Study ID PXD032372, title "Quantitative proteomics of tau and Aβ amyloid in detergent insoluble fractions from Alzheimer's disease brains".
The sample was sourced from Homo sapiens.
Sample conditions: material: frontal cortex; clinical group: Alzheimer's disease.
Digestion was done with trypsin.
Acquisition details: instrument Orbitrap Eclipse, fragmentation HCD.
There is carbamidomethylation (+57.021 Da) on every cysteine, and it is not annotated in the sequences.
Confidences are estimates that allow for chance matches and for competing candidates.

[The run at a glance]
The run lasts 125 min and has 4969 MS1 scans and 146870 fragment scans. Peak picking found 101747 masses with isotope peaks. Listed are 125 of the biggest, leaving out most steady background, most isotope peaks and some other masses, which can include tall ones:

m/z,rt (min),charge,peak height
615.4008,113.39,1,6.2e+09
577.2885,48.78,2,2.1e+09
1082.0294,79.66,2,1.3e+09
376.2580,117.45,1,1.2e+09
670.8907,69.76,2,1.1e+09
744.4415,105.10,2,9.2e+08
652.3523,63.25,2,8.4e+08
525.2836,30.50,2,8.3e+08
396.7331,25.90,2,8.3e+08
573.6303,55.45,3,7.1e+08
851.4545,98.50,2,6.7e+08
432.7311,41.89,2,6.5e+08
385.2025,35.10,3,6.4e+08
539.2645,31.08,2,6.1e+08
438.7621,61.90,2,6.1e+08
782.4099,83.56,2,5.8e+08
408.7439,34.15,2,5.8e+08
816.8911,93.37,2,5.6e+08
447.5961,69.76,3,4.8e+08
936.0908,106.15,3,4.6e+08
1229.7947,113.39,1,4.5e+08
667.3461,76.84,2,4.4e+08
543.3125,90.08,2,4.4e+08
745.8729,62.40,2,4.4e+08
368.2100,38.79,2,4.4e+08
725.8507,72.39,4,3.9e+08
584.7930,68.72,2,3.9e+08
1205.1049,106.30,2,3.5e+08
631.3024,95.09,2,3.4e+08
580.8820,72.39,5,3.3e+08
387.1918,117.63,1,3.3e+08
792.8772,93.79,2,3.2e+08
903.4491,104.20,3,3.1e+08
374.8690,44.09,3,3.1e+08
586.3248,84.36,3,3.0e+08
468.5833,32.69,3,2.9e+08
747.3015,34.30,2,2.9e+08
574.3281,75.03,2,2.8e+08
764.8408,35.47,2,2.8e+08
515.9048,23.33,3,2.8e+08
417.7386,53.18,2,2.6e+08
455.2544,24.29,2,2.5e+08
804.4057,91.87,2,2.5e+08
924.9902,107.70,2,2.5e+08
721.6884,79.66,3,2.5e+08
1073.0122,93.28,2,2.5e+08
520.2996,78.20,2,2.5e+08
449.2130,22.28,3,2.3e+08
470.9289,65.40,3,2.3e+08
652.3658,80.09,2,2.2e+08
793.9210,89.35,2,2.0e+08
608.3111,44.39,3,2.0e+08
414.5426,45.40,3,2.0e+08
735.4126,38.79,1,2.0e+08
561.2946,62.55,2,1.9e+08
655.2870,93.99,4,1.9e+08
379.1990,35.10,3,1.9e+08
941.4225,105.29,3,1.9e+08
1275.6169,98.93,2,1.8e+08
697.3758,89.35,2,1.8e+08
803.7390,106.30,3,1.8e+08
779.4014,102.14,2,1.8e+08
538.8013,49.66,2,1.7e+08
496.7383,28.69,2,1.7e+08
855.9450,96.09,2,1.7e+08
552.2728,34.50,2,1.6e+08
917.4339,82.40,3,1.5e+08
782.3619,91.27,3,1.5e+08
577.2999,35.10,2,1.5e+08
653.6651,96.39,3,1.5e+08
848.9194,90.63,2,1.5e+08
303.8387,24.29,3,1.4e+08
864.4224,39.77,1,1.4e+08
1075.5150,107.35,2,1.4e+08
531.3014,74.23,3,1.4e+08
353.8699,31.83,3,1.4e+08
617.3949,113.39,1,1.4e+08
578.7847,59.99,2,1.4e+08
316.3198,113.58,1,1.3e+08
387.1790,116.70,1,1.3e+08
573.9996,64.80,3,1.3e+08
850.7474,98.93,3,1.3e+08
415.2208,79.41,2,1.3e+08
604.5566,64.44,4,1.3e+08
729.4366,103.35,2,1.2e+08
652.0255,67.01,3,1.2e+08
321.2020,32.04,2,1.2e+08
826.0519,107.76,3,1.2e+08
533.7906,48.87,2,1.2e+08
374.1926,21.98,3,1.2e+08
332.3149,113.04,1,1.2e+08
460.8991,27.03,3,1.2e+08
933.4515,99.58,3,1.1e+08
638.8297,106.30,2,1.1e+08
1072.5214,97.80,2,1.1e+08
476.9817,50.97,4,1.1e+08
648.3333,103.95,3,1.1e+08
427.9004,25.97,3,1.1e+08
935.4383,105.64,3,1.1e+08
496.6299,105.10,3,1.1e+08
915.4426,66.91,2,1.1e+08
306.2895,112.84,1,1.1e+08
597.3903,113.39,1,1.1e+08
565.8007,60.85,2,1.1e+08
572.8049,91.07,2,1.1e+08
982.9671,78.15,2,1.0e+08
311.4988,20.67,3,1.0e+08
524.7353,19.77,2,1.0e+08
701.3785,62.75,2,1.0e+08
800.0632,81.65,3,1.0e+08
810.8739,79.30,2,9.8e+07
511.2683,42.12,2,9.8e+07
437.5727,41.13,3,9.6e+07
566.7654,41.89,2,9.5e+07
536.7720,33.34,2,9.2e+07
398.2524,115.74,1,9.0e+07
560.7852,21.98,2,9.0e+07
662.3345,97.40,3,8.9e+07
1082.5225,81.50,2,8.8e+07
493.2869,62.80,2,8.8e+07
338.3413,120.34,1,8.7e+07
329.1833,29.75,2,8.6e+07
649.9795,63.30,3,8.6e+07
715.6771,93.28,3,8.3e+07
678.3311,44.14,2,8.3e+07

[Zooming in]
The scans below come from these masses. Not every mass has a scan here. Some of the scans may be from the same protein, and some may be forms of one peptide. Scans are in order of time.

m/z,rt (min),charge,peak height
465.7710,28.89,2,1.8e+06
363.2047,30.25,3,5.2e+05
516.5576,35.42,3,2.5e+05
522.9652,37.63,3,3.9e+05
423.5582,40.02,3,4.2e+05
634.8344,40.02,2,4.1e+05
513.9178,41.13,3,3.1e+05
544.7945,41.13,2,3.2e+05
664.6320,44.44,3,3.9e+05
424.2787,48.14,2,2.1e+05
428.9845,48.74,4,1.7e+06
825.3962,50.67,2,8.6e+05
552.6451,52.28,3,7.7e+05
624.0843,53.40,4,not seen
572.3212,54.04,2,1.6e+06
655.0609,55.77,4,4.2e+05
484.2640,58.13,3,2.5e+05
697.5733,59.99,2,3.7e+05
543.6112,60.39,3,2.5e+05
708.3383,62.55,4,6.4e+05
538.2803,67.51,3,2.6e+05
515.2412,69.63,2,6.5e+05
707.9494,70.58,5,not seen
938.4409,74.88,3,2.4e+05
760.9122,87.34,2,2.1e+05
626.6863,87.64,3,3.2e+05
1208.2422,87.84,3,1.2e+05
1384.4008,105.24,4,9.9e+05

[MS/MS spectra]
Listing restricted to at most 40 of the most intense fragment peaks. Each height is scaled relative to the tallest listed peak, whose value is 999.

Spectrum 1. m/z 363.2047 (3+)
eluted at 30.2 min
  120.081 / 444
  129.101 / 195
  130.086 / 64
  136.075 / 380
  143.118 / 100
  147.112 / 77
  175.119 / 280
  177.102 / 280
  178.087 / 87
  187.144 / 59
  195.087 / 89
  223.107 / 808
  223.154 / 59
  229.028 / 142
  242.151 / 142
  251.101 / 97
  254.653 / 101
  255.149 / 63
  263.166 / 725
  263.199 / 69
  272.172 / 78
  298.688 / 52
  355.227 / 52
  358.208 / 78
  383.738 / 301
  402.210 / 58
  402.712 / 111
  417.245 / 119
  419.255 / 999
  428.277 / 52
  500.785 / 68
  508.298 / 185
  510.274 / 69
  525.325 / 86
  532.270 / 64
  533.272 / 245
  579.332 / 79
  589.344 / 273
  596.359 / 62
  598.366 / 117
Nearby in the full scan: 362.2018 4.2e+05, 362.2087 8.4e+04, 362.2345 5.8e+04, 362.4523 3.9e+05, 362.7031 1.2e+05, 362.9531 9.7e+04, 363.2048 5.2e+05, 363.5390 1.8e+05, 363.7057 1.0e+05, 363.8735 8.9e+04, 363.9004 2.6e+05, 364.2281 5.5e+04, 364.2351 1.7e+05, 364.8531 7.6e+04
Fragment matches: [(175.119, "y1 +R"), (272.172, "y2 +P"), (428.277, "y3 +R"), (525.325, "y4 +P"), (263.166, "y4^2"), (596.359, "y5 +A"), (298.688, "y5^2"), (355.227, "y6^2 +L"), (383.738, "y7^2 +G"), (419.255, "y8^2 +A"), (500.785, "y9^2 +Y"), (251.101, "b2 +SY"), (508.298, "y4-17"), (254.653, "y4-17^2"), (579.332, "y5-17"), (223.107, "a2"), (242.151, "internal-AGL"), (136.075, "Imm-Y")]
Candidate: SYAGLAPRPR
Match confidence: almost certain
From: Rho GTPase-activating protein 32 (ARHGAP32, A7KAX9)

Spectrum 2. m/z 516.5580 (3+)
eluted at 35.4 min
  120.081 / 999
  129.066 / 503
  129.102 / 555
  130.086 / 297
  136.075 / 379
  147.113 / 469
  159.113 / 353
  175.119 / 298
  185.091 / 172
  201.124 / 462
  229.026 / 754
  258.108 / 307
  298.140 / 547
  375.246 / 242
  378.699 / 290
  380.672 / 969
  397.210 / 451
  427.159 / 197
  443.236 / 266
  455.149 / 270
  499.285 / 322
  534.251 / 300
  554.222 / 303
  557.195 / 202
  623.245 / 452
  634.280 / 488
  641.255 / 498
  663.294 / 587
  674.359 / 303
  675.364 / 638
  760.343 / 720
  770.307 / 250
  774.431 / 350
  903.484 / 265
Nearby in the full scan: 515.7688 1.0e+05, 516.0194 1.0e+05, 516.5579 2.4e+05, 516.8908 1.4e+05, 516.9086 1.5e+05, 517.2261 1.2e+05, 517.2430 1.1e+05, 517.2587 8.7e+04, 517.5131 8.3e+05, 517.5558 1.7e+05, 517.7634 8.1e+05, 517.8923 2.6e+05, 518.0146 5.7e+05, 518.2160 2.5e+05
Fragment matches: [(147.113, "y1 +K"), (534.251, "y5"), (663.294, "y6 +E"), (760.343, "y7 +P"), (380.672, "y7^2"), (455.149, "b4"), (554.222, "b5 +V"), (641.255, "b6 +S"), (129.102, "y1-18"), (130.086, "y1-17"), (623.245, "b6-18"), (770.307, "b7-18"), (427.159, "a4"), (120.081, "Imm-F")]
Candidate: SDDHVSFPEDQSGK
Match confidence: almost certain
From: Rho GTPase-activating protein 32 (ARHGAP32, A7KAX9)

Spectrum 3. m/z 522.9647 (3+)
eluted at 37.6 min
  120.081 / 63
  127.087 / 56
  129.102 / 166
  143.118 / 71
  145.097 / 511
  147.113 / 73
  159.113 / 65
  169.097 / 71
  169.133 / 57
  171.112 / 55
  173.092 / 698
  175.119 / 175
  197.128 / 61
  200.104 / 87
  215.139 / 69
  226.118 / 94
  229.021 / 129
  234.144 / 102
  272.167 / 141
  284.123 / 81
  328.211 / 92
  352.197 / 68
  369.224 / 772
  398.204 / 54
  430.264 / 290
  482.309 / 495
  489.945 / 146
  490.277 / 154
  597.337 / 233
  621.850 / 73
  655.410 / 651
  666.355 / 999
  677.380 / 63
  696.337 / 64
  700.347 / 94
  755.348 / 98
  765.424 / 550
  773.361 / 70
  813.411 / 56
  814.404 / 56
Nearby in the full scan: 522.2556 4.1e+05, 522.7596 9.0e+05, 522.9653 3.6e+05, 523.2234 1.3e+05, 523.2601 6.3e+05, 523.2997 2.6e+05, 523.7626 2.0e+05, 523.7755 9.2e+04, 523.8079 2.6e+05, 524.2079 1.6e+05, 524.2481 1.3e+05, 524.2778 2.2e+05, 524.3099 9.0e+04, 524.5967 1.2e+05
Fragment matches: [(147.113, "y1 +K"), (234.144, "y2 +S"), (430.264, "y4 +PV"), (655.410, "y6 +PK"), (328.211, "y6^2"), (621.850, "y12^2"), (489.945, "y14^3 +PQ"), (197.128, "b2 +VP"), (813.411, "b8"), (129.102, "y1-18"), (677.380, "y13-17^2"), (169.133, "a2"), (490.277, "y14^3+i")]
Candidate: VPQSVTNSVPKPVSK
Match confidence: almost certain
From: Rho GTPase-activating protein 32 (ARHGAP32, A7KAX9)

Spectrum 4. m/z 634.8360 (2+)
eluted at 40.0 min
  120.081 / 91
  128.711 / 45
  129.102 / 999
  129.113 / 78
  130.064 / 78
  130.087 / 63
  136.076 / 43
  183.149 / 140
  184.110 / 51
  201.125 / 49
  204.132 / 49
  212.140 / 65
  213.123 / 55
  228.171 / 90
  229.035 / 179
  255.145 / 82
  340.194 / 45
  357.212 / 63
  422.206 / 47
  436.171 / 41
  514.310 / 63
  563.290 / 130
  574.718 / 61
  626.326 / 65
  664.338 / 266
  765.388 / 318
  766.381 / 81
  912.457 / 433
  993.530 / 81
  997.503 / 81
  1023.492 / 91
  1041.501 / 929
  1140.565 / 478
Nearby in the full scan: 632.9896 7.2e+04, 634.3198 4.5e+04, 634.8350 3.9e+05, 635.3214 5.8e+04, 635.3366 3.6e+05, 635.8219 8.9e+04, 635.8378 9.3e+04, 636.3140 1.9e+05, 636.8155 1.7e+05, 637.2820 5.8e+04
Fragment matches: [(563.290, "y5"), (664.338, "y6 +T"), (765.388, "y7 +T"), (912.457, "y8 +F"), (1041.501, "y9 +E"), (1140.565, "y10 +V"), (228.171, "b2 +KV"), (357.212, "b3 +E"), (997.503, "b9"), (255.145, "y2-17"), (1023.492, "y9-18"), (626.326, "precursor-17^2"), (120.081, "Imm-F"), (129.113, "Imm-R"), (136.076, "Imm-Y")]
Candidate: KVEFTTGAYPR
Match confidence: almost certain
From: Gamma-aminobutyric acid receptor subunit beta-1 (GABRB1, P18505)

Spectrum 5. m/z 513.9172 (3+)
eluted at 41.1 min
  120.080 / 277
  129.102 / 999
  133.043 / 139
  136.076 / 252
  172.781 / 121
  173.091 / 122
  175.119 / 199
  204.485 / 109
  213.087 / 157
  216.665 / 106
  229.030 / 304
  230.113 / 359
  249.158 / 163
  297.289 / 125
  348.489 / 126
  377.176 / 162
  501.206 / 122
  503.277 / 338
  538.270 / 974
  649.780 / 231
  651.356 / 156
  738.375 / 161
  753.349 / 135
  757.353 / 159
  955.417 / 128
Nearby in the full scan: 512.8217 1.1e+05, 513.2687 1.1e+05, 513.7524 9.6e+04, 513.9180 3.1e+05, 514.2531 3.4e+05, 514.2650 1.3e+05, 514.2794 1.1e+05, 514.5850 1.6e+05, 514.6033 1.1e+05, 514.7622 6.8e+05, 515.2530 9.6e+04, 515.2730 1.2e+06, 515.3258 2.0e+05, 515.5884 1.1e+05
Fragment matches: [(175.119, "y1 +R"), (538.270, "y4 +PEH"), (651.356, "y5 +L"), (738.375, "y6 +S"), (955.417, "y8 +GC"), (649.780, "y11^2 +PDM"), (133.043, "Imm-C(cam)")]
Candidate: KLPDMGCSLPEHR
Match confidence: highly likely
From: Rho GTPase-activating protein 32 (ARHGAP32, A7KAX9)

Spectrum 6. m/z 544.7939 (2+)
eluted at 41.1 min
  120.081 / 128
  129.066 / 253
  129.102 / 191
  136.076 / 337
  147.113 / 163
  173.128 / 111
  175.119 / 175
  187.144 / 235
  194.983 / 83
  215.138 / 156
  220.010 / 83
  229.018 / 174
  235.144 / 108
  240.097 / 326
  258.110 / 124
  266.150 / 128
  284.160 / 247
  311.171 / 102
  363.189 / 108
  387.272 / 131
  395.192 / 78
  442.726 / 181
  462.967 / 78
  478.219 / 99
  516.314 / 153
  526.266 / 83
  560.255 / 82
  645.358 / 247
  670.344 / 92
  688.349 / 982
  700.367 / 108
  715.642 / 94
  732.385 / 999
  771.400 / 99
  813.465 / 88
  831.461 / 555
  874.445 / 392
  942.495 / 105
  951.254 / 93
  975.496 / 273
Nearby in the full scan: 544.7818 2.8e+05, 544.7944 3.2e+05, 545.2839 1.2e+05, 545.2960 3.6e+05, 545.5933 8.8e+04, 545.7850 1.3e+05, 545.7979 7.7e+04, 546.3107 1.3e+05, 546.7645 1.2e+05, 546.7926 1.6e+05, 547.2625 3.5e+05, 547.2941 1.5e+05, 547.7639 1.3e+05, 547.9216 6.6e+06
Fragment matches: [(147.113, "y1 +K"), (363.189, "y3 +SE"), (478.219, "y4 +D"), (688.349, "y6 +PL"), (874.445, "y8 +SV"), (975.496, "y9 +T"), (215.138, "b2 +IT"), (942.495, "b9"), (129.102, "y1-18"), (670.344, "y6-18"), (284.160, "b3-18"), (187.144, "a2")]
Candidate: ITSVPLDSEK
Match confidence: almost certain
From: Rho GTPase-activating protein 32 (ARHGAP32, A7KAX9)

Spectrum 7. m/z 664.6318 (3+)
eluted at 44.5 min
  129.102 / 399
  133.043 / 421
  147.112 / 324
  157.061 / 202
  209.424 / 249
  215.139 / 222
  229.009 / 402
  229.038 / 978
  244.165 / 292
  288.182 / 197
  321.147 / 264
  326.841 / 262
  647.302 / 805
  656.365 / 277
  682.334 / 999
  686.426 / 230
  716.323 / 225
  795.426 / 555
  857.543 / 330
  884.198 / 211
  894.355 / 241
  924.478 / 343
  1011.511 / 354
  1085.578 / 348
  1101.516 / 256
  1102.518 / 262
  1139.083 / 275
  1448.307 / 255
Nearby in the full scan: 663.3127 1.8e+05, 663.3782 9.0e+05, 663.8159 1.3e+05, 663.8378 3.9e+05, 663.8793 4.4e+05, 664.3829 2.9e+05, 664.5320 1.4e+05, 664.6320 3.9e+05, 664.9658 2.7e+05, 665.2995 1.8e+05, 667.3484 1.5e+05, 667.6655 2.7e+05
Fragment matches: [(147.112, "y1 +K"), (682.334, "y6"), (795.426, "y7 +I"), (924.478, "y8 +E"), (1011.511, "y9 +S"), (647.302, "b7"), (894.355, "b9 +CS"), (129.102, "y1-18"), (133.043, "Imm-C(cam)")]
Candidate: KSSDASACSSSEISDSFVK
Match confidence: highly likely
From: Isoform 6 of cAMP-dependent protein kinase catalytic subunit beta (PRKACB, P22694-6)

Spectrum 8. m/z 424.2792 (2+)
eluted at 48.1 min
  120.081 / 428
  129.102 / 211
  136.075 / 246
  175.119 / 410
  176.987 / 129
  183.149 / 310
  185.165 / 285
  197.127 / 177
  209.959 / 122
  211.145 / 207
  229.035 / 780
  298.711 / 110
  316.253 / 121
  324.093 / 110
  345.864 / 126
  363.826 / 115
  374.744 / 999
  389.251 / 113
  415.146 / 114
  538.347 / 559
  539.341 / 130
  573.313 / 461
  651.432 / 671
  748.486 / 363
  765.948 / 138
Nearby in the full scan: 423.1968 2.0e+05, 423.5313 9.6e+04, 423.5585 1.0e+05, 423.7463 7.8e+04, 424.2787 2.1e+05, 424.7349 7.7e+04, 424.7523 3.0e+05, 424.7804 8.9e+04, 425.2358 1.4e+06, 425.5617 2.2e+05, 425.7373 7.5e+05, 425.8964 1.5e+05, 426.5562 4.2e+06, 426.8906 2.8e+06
Fragment matches: [(175.119, "y1 +R"), (538.347, "y4 +LHL"), (651.432, "y5 +L"), (748.486, "y6 +P"), (374.744, "y6^2"), (197.127, "b2 +VP"), (183.149, "internal-PL-28"), (211.145, "internal-PL")]
Candidate: VPLLHLR
Match confidence: highly likely
From: Rho GTPase-activating protein 32 (ARHGAP32, A7KAX9)

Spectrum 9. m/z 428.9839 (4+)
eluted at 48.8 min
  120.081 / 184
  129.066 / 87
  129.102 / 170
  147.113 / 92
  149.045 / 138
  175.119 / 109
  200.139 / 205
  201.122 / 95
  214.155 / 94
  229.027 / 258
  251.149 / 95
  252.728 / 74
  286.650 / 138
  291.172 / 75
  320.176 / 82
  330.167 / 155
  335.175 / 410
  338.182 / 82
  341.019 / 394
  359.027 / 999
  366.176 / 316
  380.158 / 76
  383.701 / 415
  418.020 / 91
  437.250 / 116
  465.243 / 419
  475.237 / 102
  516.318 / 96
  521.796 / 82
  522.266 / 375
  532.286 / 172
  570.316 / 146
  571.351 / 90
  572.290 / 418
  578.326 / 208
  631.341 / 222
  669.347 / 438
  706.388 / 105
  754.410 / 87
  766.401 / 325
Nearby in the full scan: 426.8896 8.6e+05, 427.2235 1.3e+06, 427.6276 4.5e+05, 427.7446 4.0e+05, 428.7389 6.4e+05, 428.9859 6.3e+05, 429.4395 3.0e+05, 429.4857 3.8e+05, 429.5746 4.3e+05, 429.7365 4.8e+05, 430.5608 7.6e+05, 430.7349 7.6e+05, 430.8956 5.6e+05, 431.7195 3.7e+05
Fragment matches: [(175.119, "y1 +R"), (338.182, "y2 +Y"), (475.237, "y3 +H"), (572.290, "y4 +P"), (286.650, "y4^2"), (669.347, "y5 +P"), (335.175, "y5^2"), (766.401, "y6 +P"), (383.701, "y6^2"), (251.149, "b2 +IH"), (366.176, "b3 +D"), (465.243, "b4 +V"), (578.326, "b5 +I"), (706.388, "b6 +Q"), (437.250, "a4")]
Candidate: IHDVIQQLPPPHYR
Match confidence: almost certain
From: Rho GTPase-activating protein 32 (ARHGAP32, A7KAX9)

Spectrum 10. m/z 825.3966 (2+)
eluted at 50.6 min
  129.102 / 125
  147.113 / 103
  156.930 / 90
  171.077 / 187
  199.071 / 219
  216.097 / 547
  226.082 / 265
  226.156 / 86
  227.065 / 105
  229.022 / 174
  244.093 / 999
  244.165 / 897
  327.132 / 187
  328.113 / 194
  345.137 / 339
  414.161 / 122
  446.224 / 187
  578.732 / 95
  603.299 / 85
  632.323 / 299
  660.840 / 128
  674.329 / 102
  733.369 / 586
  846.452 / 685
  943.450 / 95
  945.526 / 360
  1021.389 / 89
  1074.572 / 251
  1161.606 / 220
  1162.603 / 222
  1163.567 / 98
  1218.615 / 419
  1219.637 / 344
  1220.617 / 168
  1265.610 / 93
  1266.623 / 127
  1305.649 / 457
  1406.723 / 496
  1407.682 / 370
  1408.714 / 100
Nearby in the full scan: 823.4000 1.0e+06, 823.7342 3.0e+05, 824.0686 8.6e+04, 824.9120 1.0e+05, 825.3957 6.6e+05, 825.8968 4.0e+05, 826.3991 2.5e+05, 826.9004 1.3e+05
Fragment matches: [(147.113, "y1 +K"), (244.165, "y2 +P"), (446.224, "y4 +SD"), (632.323, "y6 +SV"), (733.369, "y7 +T"), (846.452, "y8 +L"), (945.526, "y9 +V"), (1074.572, "y10 +E"), (1161.606, "y11 +S"), (1218.615, "y12 +G"), (1305.649, "y13 +S"), (1406.723, "y14 +T"), (244.093, "b2 +NE"), (345.137, "b3 +T"), (129.102, "y1-18"), (226.156, "y2-18"), (226.082, "b2-18"), (227.065, "b2-17"), (327.132, "b3-18"), (328.113, "b3-17"), (414.161, "b4-18"), (216.097, "a2"), (1162.603, "y11+i")]
Candidate: NETSGSEVLTSVSDPK
Match confidence: almost certain
From: Gamma-aminobutyric acid receptor subunit beta-1 (GABRB1, P18505)

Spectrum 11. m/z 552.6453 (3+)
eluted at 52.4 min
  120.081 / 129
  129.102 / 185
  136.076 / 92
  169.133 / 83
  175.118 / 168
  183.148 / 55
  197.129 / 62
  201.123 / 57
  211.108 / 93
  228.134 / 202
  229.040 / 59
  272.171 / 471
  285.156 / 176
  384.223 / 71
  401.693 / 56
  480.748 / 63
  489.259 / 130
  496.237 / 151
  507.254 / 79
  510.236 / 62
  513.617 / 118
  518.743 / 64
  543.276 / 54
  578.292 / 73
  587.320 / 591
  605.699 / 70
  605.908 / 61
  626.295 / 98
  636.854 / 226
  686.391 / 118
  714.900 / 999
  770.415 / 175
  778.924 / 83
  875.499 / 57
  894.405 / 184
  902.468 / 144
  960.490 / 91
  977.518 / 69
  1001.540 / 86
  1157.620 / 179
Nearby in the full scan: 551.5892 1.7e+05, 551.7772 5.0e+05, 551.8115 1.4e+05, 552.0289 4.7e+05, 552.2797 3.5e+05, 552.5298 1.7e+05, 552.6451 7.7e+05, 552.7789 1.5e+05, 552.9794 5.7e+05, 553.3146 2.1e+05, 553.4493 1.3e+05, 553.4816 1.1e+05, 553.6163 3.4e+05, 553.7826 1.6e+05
Fragment matches: [(175.118, "y1 +R"), (272.171, "y2 +P"), (977.518, "y8"), (489.259, "y8^2"), (587.320, "y10^2 +PV"), (636.854, "y11^2 +V"), (686.391, "y12^2 +V"), (714.900, "y13^2 +G"), (778.924, "y14^2 +Q"), (228.134, "b2 +VQ"), (285.156, "b3 +G"), (384.223, "b4 +V"), (578.292, "y5-17"), (960.490, "y8-17"), (480.748, "y8-17^2"), (770.415, "y14-17^2"), (211.108, "b2-17"), (169.133, "internal-VP-28"), (197.129, "internal-VP")]
Candidate: VQGVVPVPERPPEPR
Match confidence: almost certain
From: Rho GTPase-activating protein 32 (ARHGAP32, A7KAX9)

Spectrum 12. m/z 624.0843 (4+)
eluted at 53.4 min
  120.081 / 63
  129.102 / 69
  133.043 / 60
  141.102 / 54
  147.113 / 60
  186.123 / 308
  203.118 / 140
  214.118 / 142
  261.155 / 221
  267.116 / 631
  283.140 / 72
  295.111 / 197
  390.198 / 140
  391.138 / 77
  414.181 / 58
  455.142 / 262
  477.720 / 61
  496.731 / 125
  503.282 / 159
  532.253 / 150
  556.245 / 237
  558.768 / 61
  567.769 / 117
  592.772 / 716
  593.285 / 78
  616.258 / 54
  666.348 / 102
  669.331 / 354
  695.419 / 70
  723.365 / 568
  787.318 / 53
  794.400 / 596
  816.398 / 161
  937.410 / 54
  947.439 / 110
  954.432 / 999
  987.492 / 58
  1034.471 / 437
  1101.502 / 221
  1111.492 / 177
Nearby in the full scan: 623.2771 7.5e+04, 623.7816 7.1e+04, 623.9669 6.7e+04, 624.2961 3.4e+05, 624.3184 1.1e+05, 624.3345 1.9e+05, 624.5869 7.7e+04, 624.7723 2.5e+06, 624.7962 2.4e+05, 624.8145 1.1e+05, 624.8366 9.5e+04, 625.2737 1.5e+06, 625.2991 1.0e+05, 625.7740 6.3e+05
Fragment matches: [(147.113, "y1 +K"), (695.419, "y7"), (558.768, "b10^2"), (129.102, "y1-18"), (593.285, "b11-18^2")]
Candidate: GNHLLVHEESSINTPAVGAAHVIK
Match confidence: about even
From: Rho GTPase-activating protein 32 (ARHGAP32, A7KAX9), if the peptide is right
Probable second peptide in the scan: NVSMFPGNPER/2 at m/z 624.30, with b2 214.118, y6 669.331, y7 816.398, y8 947.439, y9 1034.471

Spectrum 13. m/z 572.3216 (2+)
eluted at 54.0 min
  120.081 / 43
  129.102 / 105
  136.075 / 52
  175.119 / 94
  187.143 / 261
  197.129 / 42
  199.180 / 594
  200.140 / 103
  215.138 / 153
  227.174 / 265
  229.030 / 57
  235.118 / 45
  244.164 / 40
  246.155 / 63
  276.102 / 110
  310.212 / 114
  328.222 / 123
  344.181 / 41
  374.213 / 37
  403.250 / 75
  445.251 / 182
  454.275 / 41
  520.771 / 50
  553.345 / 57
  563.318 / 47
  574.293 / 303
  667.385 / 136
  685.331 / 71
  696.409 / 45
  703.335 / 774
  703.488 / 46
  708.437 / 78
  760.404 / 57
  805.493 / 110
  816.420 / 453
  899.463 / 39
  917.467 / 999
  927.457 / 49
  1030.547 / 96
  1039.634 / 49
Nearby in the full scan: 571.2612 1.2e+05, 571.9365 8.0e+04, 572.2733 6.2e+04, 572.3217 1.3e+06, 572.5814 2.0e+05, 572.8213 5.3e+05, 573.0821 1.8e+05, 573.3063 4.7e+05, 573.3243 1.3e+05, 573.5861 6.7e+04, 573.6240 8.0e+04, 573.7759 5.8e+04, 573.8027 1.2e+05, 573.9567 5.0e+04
Fragment matches: [(175.119, "y1 +R"), (246.155, "y2 +A"), (374.213, "y3 +Q"), (445.251, "y4 +A"), (574.293, "y5 +E"), (703.335, "y6 +E"), (816.420, "y7 +L"), (917.467, "y8 +T"), (1030.547, "y9 +L"), (227.174, "b2 +LL"), (328.222, "b3 +T"), (685.331, "y6-18"), (899.463, "y8-18"), (310.212, "b3-18"), (199.180, "a2"), (563.318, "precursor-18^2"), (187.143, "internal-LT-28"), (197.129, "internal-LT-18"), (215.138, "internal-LT"), (344.181, "internal-TLE")]
Candidate: LLTLEEAQAR
Match confidence: almost certain
From: Rho GTPase-activating protein 32 (ARHGAP32, A7KAX9) (or a close relative)

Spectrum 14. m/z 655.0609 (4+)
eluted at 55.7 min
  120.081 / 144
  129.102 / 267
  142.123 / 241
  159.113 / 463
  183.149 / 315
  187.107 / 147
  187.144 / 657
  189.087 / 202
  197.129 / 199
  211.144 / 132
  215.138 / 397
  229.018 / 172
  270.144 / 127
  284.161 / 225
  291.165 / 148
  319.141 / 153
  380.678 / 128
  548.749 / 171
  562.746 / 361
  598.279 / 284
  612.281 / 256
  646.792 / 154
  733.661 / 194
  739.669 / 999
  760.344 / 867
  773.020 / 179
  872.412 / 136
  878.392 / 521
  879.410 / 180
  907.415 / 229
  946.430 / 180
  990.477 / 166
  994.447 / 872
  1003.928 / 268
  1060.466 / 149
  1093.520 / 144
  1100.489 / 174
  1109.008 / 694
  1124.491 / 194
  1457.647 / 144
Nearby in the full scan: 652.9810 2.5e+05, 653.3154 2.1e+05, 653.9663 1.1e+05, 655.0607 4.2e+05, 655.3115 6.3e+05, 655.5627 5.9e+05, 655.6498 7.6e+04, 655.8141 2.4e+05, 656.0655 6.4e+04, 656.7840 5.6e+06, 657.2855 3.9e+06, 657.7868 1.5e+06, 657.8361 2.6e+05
Fragment matches: [(291.165, "y3 +SGK"), (760.344, "y7"), (380.678, "y7^2"), (907.415, "y8 +F"), (994.447, "y9 +S"), (1093.520, "y10 +V"), (946.430, "y17^2"), (1003.928, "y18^2 +D"), (1060.466, "y19^2 +L"), (1109.008, "y20^2 +P"), (739.669, "y20^3"), (215.138, "b2 +IT"), (733.661, "b20^3"), (129.102, "y1-18"), (187.107, "y2-17"), (1100.489, "y20-17^2"), (197.129, "b2-18"), (284.161, "b3-18"), (187.144, "a2"), (183.149, "internal-PL-28"), (189.087, "internal-TS"), (211.144, "internal-PL"), (120.081, "Imm-F")]
Candidate: ITSVPLDSEKSDDHVSFPEDQSGK
Match confidence: highly likely
From: Rho GTPase-activating protein 32 (ARHGAP32, A7KAX9)

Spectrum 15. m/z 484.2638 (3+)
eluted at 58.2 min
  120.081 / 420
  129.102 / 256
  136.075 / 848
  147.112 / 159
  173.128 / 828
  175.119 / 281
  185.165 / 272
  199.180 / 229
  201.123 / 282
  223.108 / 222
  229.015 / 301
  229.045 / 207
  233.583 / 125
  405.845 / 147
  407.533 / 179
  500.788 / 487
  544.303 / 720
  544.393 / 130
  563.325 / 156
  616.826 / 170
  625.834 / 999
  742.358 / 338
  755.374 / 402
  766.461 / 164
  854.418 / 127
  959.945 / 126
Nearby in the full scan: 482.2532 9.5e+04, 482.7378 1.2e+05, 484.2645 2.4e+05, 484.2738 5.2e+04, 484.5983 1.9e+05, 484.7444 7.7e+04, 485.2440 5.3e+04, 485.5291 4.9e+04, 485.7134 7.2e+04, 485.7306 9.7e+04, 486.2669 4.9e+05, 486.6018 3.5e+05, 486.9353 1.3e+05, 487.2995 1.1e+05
Fragment matches: [(175.119, "y1 +R"), (766.461, "y7"), (500.788, "y9^2 +YA"), (544.303, "y10^2 +S"), (625.834, "y11^2 +Y"), (201.123, "b2 +SL"), (616.826, "y11-18^2"), (173.128, "a2"), (136.075, "Imm-Y")]
Candidate: SLYSYAGLAPRPR
Match confidence: highly likely
From: Rho GTPase-activating protein 32 (ARHGAP32, A7KAX9)

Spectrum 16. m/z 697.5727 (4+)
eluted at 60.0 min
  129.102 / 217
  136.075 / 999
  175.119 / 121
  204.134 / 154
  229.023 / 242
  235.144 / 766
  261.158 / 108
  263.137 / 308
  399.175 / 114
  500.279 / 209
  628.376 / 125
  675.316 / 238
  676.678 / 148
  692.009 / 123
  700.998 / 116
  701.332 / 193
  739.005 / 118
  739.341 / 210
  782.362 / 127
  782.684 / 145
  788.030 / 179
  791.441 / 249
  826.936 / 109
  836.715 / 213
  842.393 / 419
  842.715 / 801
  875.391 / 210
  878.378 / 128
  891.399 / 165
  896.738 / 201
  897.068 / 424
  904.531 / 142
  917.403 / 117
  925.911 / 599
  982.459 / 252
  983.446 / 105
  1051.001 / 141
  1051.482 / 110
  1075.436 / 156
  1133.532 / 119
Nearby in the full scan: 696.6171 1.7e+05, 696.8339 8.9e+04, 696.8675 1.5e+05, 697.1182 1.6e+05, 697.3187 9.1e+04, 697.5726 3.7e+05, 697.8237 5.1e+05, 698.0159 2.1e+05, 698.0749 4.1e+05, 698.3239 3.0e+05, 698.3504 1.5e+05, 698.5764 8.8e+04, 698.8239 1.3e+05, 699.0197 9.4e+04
Fragment matches: nothing assigned
Candidate: unassigned

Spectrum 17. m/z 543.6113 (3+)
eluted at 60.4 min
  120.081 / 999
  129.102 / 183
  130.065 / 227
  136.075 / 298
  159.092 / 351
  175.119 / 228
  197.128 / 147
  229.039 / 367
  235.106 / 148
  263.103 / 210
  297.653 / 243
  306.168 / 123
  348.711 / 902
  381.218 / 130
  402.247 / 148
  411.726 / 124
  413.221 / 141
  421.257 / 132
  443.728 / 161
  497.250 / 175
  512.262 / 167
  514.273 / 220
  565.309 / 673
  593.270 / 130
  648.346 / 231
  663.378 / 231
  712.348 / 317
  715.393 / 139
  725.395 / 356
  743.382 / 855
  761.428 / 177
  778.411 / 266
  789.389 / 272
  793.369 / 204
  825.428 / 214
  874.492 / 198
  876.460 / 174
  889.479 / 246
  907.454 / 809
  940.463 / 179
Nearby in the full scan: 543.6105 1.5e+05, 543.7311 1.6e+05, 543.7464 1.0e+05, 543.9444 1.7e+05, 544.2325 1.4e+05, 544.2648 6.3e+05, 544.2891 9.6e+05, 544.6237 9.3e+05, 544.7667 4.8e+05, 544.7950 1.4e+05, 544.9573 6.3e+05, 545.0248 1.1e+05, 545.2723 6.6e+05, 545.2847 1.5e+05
Fragment matches: [(175.119, "y1 +R"), (593.270, "y5"), (789.389, "y7 +PV"), (443.728, "y8^2 +P"), (743.382, "b7"), (725.395, "y7-64"), (411.726, "y8-64^2"), (306.168, "b5-18^2"), (120.081, "Imm-F")]
Candidate: LRPDFGGPPVDVGM(+15.99)R
Match confidence: highly likely
From: Gamma-aminobutyric acid receptor subunit beta-1 (GABRB1, P18505)
Probable second peptide in the scan: RKDNPIEDELVFR/3 at m/z 544.29, with y3 421.257, b4 514.273, y5 663.378, y6 778.411, y7 907.454

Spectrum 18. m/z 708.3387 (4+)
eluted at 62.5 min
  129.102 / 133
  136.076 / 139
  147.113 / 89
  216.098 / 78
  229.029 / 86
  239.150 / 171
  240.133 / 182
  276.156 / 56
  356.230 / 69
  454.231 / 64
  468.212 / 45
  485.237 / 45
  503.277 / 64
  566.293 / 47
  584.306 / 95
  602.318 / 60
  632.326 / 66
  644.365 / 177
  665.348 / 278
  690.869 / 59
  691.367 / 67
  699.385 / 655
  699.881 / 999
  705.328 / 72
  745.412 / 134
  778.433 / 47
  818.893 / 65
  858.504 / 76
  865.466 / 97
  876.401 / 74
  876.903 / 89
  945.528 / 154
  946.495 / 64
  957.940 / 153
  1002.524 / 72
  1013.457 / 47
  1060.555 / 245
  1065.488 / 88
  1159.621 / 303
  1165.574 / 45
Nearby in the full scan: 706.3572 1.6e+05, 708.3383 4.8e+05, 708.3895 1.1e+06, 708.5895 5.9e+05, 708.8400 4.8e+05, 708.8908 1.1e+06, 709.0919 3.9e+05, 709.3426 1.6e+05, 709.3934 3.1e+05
Fragment matches: [(665.348, "y5"), (778.433, "y6 +L"), (865.466, "y7 +S"), (1002.524, "y8 +H"), (705.328, "y11^2 +EDY"), (818.893, "y13^2 +NL"), (876.401, "y14^2 +D"), (957.940, "y15^2 +Y"), (1065.488, "y17^2 +SQ"), (216.098, "b2 +QS"), (602.318, "b6"), (1013.457, "y16-17^2"), (485.237, "b5-18"), (584.306, "b6-18"), (136.076, "Imm-Y"), (876.903, "y14^2+i")]
Candidate: QSSVTVVSQYDNLEDYHSLPQHQR
Match confidence: almost certain
From: Rho GTPase-activating protein 32 (ARHGAP32, A7KAX9)

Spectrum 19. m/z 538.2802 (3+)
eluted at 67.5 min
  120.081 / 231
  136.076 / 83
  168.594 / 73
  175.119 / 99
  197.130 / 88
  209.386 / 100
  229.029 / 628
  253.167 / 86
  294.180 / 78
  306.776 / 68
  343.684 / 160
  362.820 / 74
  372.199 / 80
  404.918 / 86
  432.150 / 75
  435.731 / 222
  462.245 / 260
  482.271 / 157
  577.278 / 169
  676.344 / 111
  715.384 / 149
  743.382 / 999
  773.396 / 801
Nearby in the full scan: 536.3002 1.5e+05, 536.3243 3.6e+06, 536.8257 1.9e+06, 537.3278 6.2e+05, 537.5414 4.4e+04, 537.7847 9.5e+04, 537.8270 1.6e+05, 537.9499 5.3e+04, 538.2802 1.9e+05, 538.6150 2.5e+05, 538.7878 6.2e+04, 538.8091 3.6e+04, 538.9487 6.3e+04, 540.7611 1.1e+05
Against scan 17, this peptide measures about 15.99 Da lighter. Shared peaks include that scan's b7 and y1. Moved by the same mass, divided by the ion's charge: scan 17's y5 to 577.278, y7 to 773.396, y8^2 to 435.731.
Fragment matches: [(175.119, "y1 +R"), (462.245, "y4 +VGM"), (577.278, "y5 +D"), (676.344, "y6 +V"), (773.396, "y7 +P"), (435.731, "y8^2 +P"), (482.271, "b4"), (343.684, "b6^2 +FG"), (743.382, "b7 +G"), (372.199, "b7^2"), (253.167, "b2-17"), (715.384, "a7"), (294.180, "internal-PPV"), (120.081, "Imm-F")]
Candidate: LRPDFGGPPVDVGMR
Match confidence: almost certain
From: Gamma-aminobutyric acid receptor subunit beta-1 (GABRB1, P18505)

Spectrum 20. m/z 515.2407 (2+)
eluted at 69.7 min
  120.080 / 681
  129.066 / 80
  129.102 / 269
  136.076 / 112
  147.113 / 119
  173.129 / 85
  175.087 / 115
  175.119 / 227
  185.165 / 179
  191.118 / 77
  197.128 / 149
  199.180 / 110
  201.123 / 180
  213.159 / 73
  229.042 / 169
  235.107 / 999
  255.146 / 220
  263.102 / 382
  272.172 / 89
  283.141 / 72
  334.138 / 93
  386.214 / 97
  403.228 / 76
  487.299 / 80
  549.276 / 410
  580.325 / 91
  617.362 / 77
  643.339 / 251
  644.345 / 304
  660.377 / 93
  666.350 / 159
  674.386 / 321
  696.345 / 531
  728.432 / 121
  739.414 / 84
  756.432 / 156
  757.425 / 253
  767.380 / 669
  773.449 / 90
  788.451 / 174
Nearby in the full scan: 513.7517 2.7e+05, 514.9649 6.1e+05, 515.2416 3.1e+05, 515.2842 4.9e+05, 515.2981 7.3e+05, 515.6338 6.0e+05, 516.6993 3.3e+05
Fragment matches: [(175.119, "y1 +R"), (272.172, "y2 +P"), (386.214, "y3 +N"), (549.276, "y4 +Y"), (696.345, "y5 +F"), (767.380, "y6 +A"), (263.102, "b2 +DF"), (334.138, "b3 +A"), (255.146, "y2-17"), (235.107, "a2"), (120.080, "Imm-F"), (136.076, "Imm-Y")]
Candidate: DFAFYNPR
Match confidence: almost certain
From: Rho GTPase-activating protein 32 (ARHGAP32, A7KAX9)

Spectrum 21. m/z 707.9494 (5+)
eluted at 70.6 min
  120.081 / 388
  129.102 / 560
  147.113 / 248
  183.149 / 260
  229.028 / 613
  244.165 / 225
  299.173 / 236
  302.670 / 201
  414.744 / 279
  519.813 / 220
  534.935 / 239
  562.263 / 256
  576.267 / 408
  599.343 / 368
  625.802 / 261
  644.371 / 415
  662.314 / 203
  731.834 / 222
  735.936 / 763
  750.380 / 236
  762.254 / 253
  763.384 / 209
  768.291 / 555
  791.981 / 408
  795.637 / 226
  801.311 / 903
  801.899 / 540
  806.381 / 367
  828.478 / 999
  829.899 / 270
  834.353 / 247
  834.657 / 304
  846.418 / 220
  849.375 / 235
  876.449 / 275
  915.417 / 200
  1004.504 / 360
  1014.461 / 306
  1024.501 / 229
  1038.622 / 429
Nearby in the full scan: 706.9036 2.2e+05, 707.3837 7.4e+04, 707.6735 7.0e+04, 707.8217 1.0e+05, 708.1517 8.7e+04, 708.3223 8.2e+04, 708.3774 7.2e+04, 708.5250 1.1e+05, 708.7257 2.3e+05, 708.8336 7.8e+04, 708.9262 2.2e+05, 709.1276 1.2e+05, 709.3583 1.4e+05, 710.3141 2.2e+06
Fragment matches: [(147.113, "y1 +K"), (750.380, "y7"), (801.899, "y14^2"), (534.935, "y14^3"), (1014.461, "b8"), (576.267, "b9^2 +H"), (625.802, "b10^2 +V"), (731.834, "b12^2 +PD"), (129.102, "y1-18"), (829.899, "b14-18^2"), (120.081, "Imm-F")]
Candidate: LRHEFDSEHVPDLTKEPYVQDIHSVGSLCK
Match confidence: about even
From: Rho GTPase-activating protein 32 (ARHGAP32, A7KAX9), if the peptide is right

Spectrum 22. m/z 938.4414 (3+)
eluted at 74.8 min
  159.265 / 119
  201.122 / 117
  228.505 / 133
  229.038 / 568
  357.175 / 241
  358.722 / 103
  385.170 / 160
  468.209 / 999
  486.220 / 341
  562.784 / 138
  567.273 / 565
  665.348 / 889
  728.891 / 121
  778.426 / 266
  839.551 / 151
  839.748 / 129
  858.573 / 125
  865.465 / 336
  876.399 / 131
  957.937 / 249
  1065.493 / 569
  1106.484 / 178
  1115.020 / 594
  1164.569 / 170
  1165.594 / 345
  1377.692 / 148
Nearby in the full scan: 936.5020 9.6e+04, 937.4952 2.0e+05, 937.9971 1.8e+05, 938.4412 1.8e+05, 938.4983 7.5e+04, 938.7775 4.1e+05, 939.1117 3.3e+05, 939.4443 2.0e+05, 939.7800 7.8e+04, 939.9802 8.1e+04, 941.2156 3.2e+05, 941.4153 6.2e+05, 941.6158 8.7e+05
Against scan 18, the neutral mass is about 17.02 Da lighter. Recurring here: scan 18's y5, y6, y7, y14^2, y15^2 and y17^2.
Fragment matches: [(665.348, "y5"), (778.426, "y6 +L"), (865.465, "y7 +S"), (1165.594, "y9 +YH"), (876.399, "y14^2"), (957.937, "y15^2 +Y"), (1065.493, "y17^2 +SQ"), (1115.020, "y18^2 +V"), (1164.569, "y19^2 +V"), (385.170, "b4"), (486.220, "b5 +T"), (468.209, "b5-18"), (567.273, "b6-18"), (357.175, "a4"), (201.122, "internal-VT")]
Candidate: (-17.03)-QSSVTVVSQYDNLEDYHSLPQHQR
Match confidence: highly likely
From: Rho GTPase-activating protein 32 (ARHGAP32, A7KAX9)

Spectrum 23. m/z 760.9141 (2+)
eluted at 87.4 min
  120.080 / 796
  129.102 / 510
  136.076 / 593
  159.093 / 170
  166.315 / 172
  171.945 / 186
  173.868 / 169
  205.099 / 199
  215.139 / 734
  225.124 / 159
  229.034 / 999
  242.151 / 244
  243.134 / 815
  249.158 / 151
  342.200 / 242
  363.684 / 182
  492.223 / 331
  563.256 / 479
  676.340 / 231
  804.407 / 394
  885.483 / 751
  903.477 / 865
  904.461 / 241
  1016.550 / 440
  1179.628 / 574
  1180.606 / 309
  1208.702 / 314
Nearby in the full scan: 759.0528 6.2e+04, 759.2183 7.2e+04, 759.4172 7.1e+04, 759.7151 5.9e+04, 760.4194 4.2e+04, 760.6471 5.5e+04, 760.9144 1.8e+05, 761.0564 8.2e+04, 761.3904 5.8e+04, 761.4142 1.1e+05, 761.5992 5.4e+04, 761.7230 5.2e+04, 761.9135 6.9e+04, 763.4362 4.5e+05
Fragment matches: [(492.223, "y4"), (563.256, "y5 +A"), (676.340, "y6 +I"), (804.407, "y7 +Q"), (903.477, "y8 +V"), (1016.550, "y9 +L"), (1179.628, "y10 +Y"), (243.134, "b2 +EL"), (342.200, "b3 +V"), (129.102, "y1-18"), (225.124, "b2-18"), (215.139, "a2"), (242.151, "internal-QI"), (136.076, "Imm-Y")]
Candidate: ELVYLVQIACQGK
Match confidence: highly likely
From: Rho GTPase-activating protein 32 (ARHGAP32, A7KAX9)

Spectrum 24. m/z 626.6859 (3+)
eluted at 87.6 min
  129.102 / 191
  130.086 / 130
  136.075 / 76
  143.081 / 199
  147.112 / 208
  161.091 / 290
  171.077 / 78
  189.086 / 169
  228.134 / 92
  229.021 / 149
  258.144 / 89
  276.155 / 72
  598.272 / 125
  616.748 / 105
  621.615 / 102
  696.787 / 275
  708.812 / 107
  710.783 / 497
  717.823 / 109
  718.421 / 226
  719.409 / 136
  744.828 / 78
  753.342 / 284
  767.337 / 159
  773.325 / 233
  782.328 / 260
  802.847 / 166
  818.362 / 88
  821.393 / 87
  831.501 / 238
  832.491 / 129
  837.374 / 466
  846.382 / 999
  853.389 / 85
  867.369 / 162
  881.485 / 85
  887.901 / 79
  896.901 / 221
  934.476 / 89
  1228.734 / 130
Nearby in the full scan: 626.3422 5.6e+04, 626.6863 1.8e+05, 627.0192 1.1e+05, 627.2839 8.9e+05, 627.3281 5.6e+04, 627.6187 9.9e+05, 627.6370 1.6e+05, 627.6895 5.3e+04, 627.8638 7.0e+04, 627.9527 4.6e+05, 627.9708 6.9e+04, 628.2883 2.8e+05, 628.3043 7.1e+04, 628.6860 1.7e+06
Fragment matches: [(718.421, "y6"), (831.501, "y7 +L"), (1228.734, "y11"), (228.134, "b2 +VQ"), (821.393, "b8"), (934.476, "b9 +I"), (881.485, "y16-17^2")]
Candidate: VQVDAHGNILLSTLEIR
Match confidence: highly likely
From: Gamma-aminobutyric acid receptor subunit beta-1 (GABRB1, P18505)

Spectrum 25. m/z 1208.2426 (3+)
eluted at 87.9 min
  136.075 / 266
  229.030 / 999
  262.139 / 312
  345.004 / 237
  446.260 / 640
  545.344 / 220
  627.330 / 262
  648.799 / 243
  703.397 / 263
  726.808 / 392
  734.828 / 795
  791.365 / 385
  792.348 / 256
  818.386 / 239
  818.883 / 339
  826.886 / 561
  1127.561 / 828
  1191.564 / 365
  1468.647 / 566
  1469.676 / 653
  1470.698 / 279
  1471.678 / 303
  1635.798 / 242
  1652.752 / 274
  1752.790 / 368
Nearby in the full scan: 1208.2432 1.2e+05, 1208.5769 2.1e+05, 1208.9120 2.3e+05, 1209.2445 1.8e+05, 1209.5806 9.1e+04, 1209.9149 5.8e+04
Fragment matches: [(262.139, "y2 +DK"), (446.260, "y4 +AL"), (703.397, "y7 +SAV"), (1127.561, "y11"), (627.330, "b6"), (648.799, "b12^2"), (1468.647, "b14 +GD"), (734.828, "b14^2"), (791.365, "b15^2 +I"), (1652.752, "b16 +A"), (826.886, "b16^2"), (818.386, "b16-17^2"), (136.075, "Imm-Y"), (818.883, "b16-17^2+i")]
Candidate: RPGTSQAGYTNYGDIAVATTEDNLSSSYSAVALDK
Match confidence: highly likely
From: Rho GTPase-activating protein 32 (ARHGAP32, A7KAX9)

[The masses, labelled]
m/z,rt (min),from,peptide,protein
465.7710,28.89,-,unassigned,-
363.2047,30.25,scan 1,SYAGLAPRPR,ARHGAP32
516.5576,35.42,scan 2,SDDHVSFPEDQSGK,ARHGAP32
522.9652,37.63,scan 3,VPQSVTNSVPKPVSK,ARHGAP32
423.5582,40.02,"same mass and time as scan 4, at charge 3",KVEFTTGAYPR,GABRB1
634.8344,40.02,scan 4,KVEFTTGAYPR,GABRB1
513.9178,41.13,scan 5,KLPDMGCSLPEHR,ARHGAP32
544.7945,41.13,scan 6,ITSVPLDSEK,ARHGAP32
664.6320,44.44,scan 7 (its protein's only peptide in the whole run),KSSDASACSSSEISDSFVK,PRKACB (rests on one peptide)
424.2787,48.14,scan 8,VPLLHLR,ARHGAP32
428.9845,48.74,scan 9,IHDVIQQLPPPHYR,ARHGAP32
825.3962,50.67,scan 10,NETSGSEVLTSVSDPK,GABRB1
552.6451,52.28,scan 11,VQGVVPVPERPPEPR,ARHGAP32
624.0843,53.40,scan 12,GNHLLVHEESSINTPAVGAAHVIK (uncertain),"ARHGAP32, if the peptide is right"
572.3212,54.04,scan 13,LLTLEEAQAR,ARHGAP32 (or a close relative)
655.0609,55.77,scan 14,ITSVPLDSEKSDDHVSFPEDQSGK,ARHGAP32
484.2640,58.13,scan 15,SLYSYAGLAPRPR,ARHGAP32
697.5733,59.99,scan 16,unassigned,-
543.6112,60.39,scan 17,LRPDFGGPPVDVGM(+15.99)R,GABRB1
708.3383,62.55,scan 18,QSSVTVVSQYDNLEDYHSLPQHQR,ARHGAP32
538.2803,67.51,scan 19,LRPDFGGPPVDVGMR,GABRB1
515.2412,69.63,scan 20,DFAFYNPR,ARHGAP32
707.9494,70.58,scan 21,LRHEFDSEHVPDLTKEPYVQDIHSVGSLCK (uncertain),"ARHGAP32, if the peptide is right"
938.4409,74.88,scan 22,(-17.03)-QSSVTVVSQYDNLEDYHSLPQHQR,ARHGAP32
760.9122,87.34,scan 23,ELVYLVQIACQGK,ARHGAP32
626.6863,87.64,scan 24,VQVDAHGNILLSTLEIR,GABRB1
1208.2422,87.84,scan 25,RPGTSQAGYTNYGDIAVATTEDNLSSSYSAVALDK,ARHGAP32
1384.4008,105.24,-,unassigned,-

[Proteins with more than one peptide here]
- Scans 1, 2, 3, 5, 6, 8, 9, 11, 13, 14, 15, 18, 20, 22, 23 and 25: 15 peptides of Rho GTPase-activating protein 32 (ARHGAP32, A7KAX9). These scans cover residues 153-165, 323-337, 482-495, 597-606, 1061-1095, 1166-1189, 1338-1352, 1392-1398, 1688-1695, 1700-1712, 1866-1878 and 2014-2037 of its 2087 residues. 1 of the peptides could also come from a close relative. Scans 12 and 21 may belong here too.
- Scans 4, 10, 17, 19 and 24: 4 peptides of Gamma-aminobutyric acid receptor subunit beta-1 (GABRB1, P18505). These scans cover residues 52-66, 222-232 and 359-391 of its 474 residues.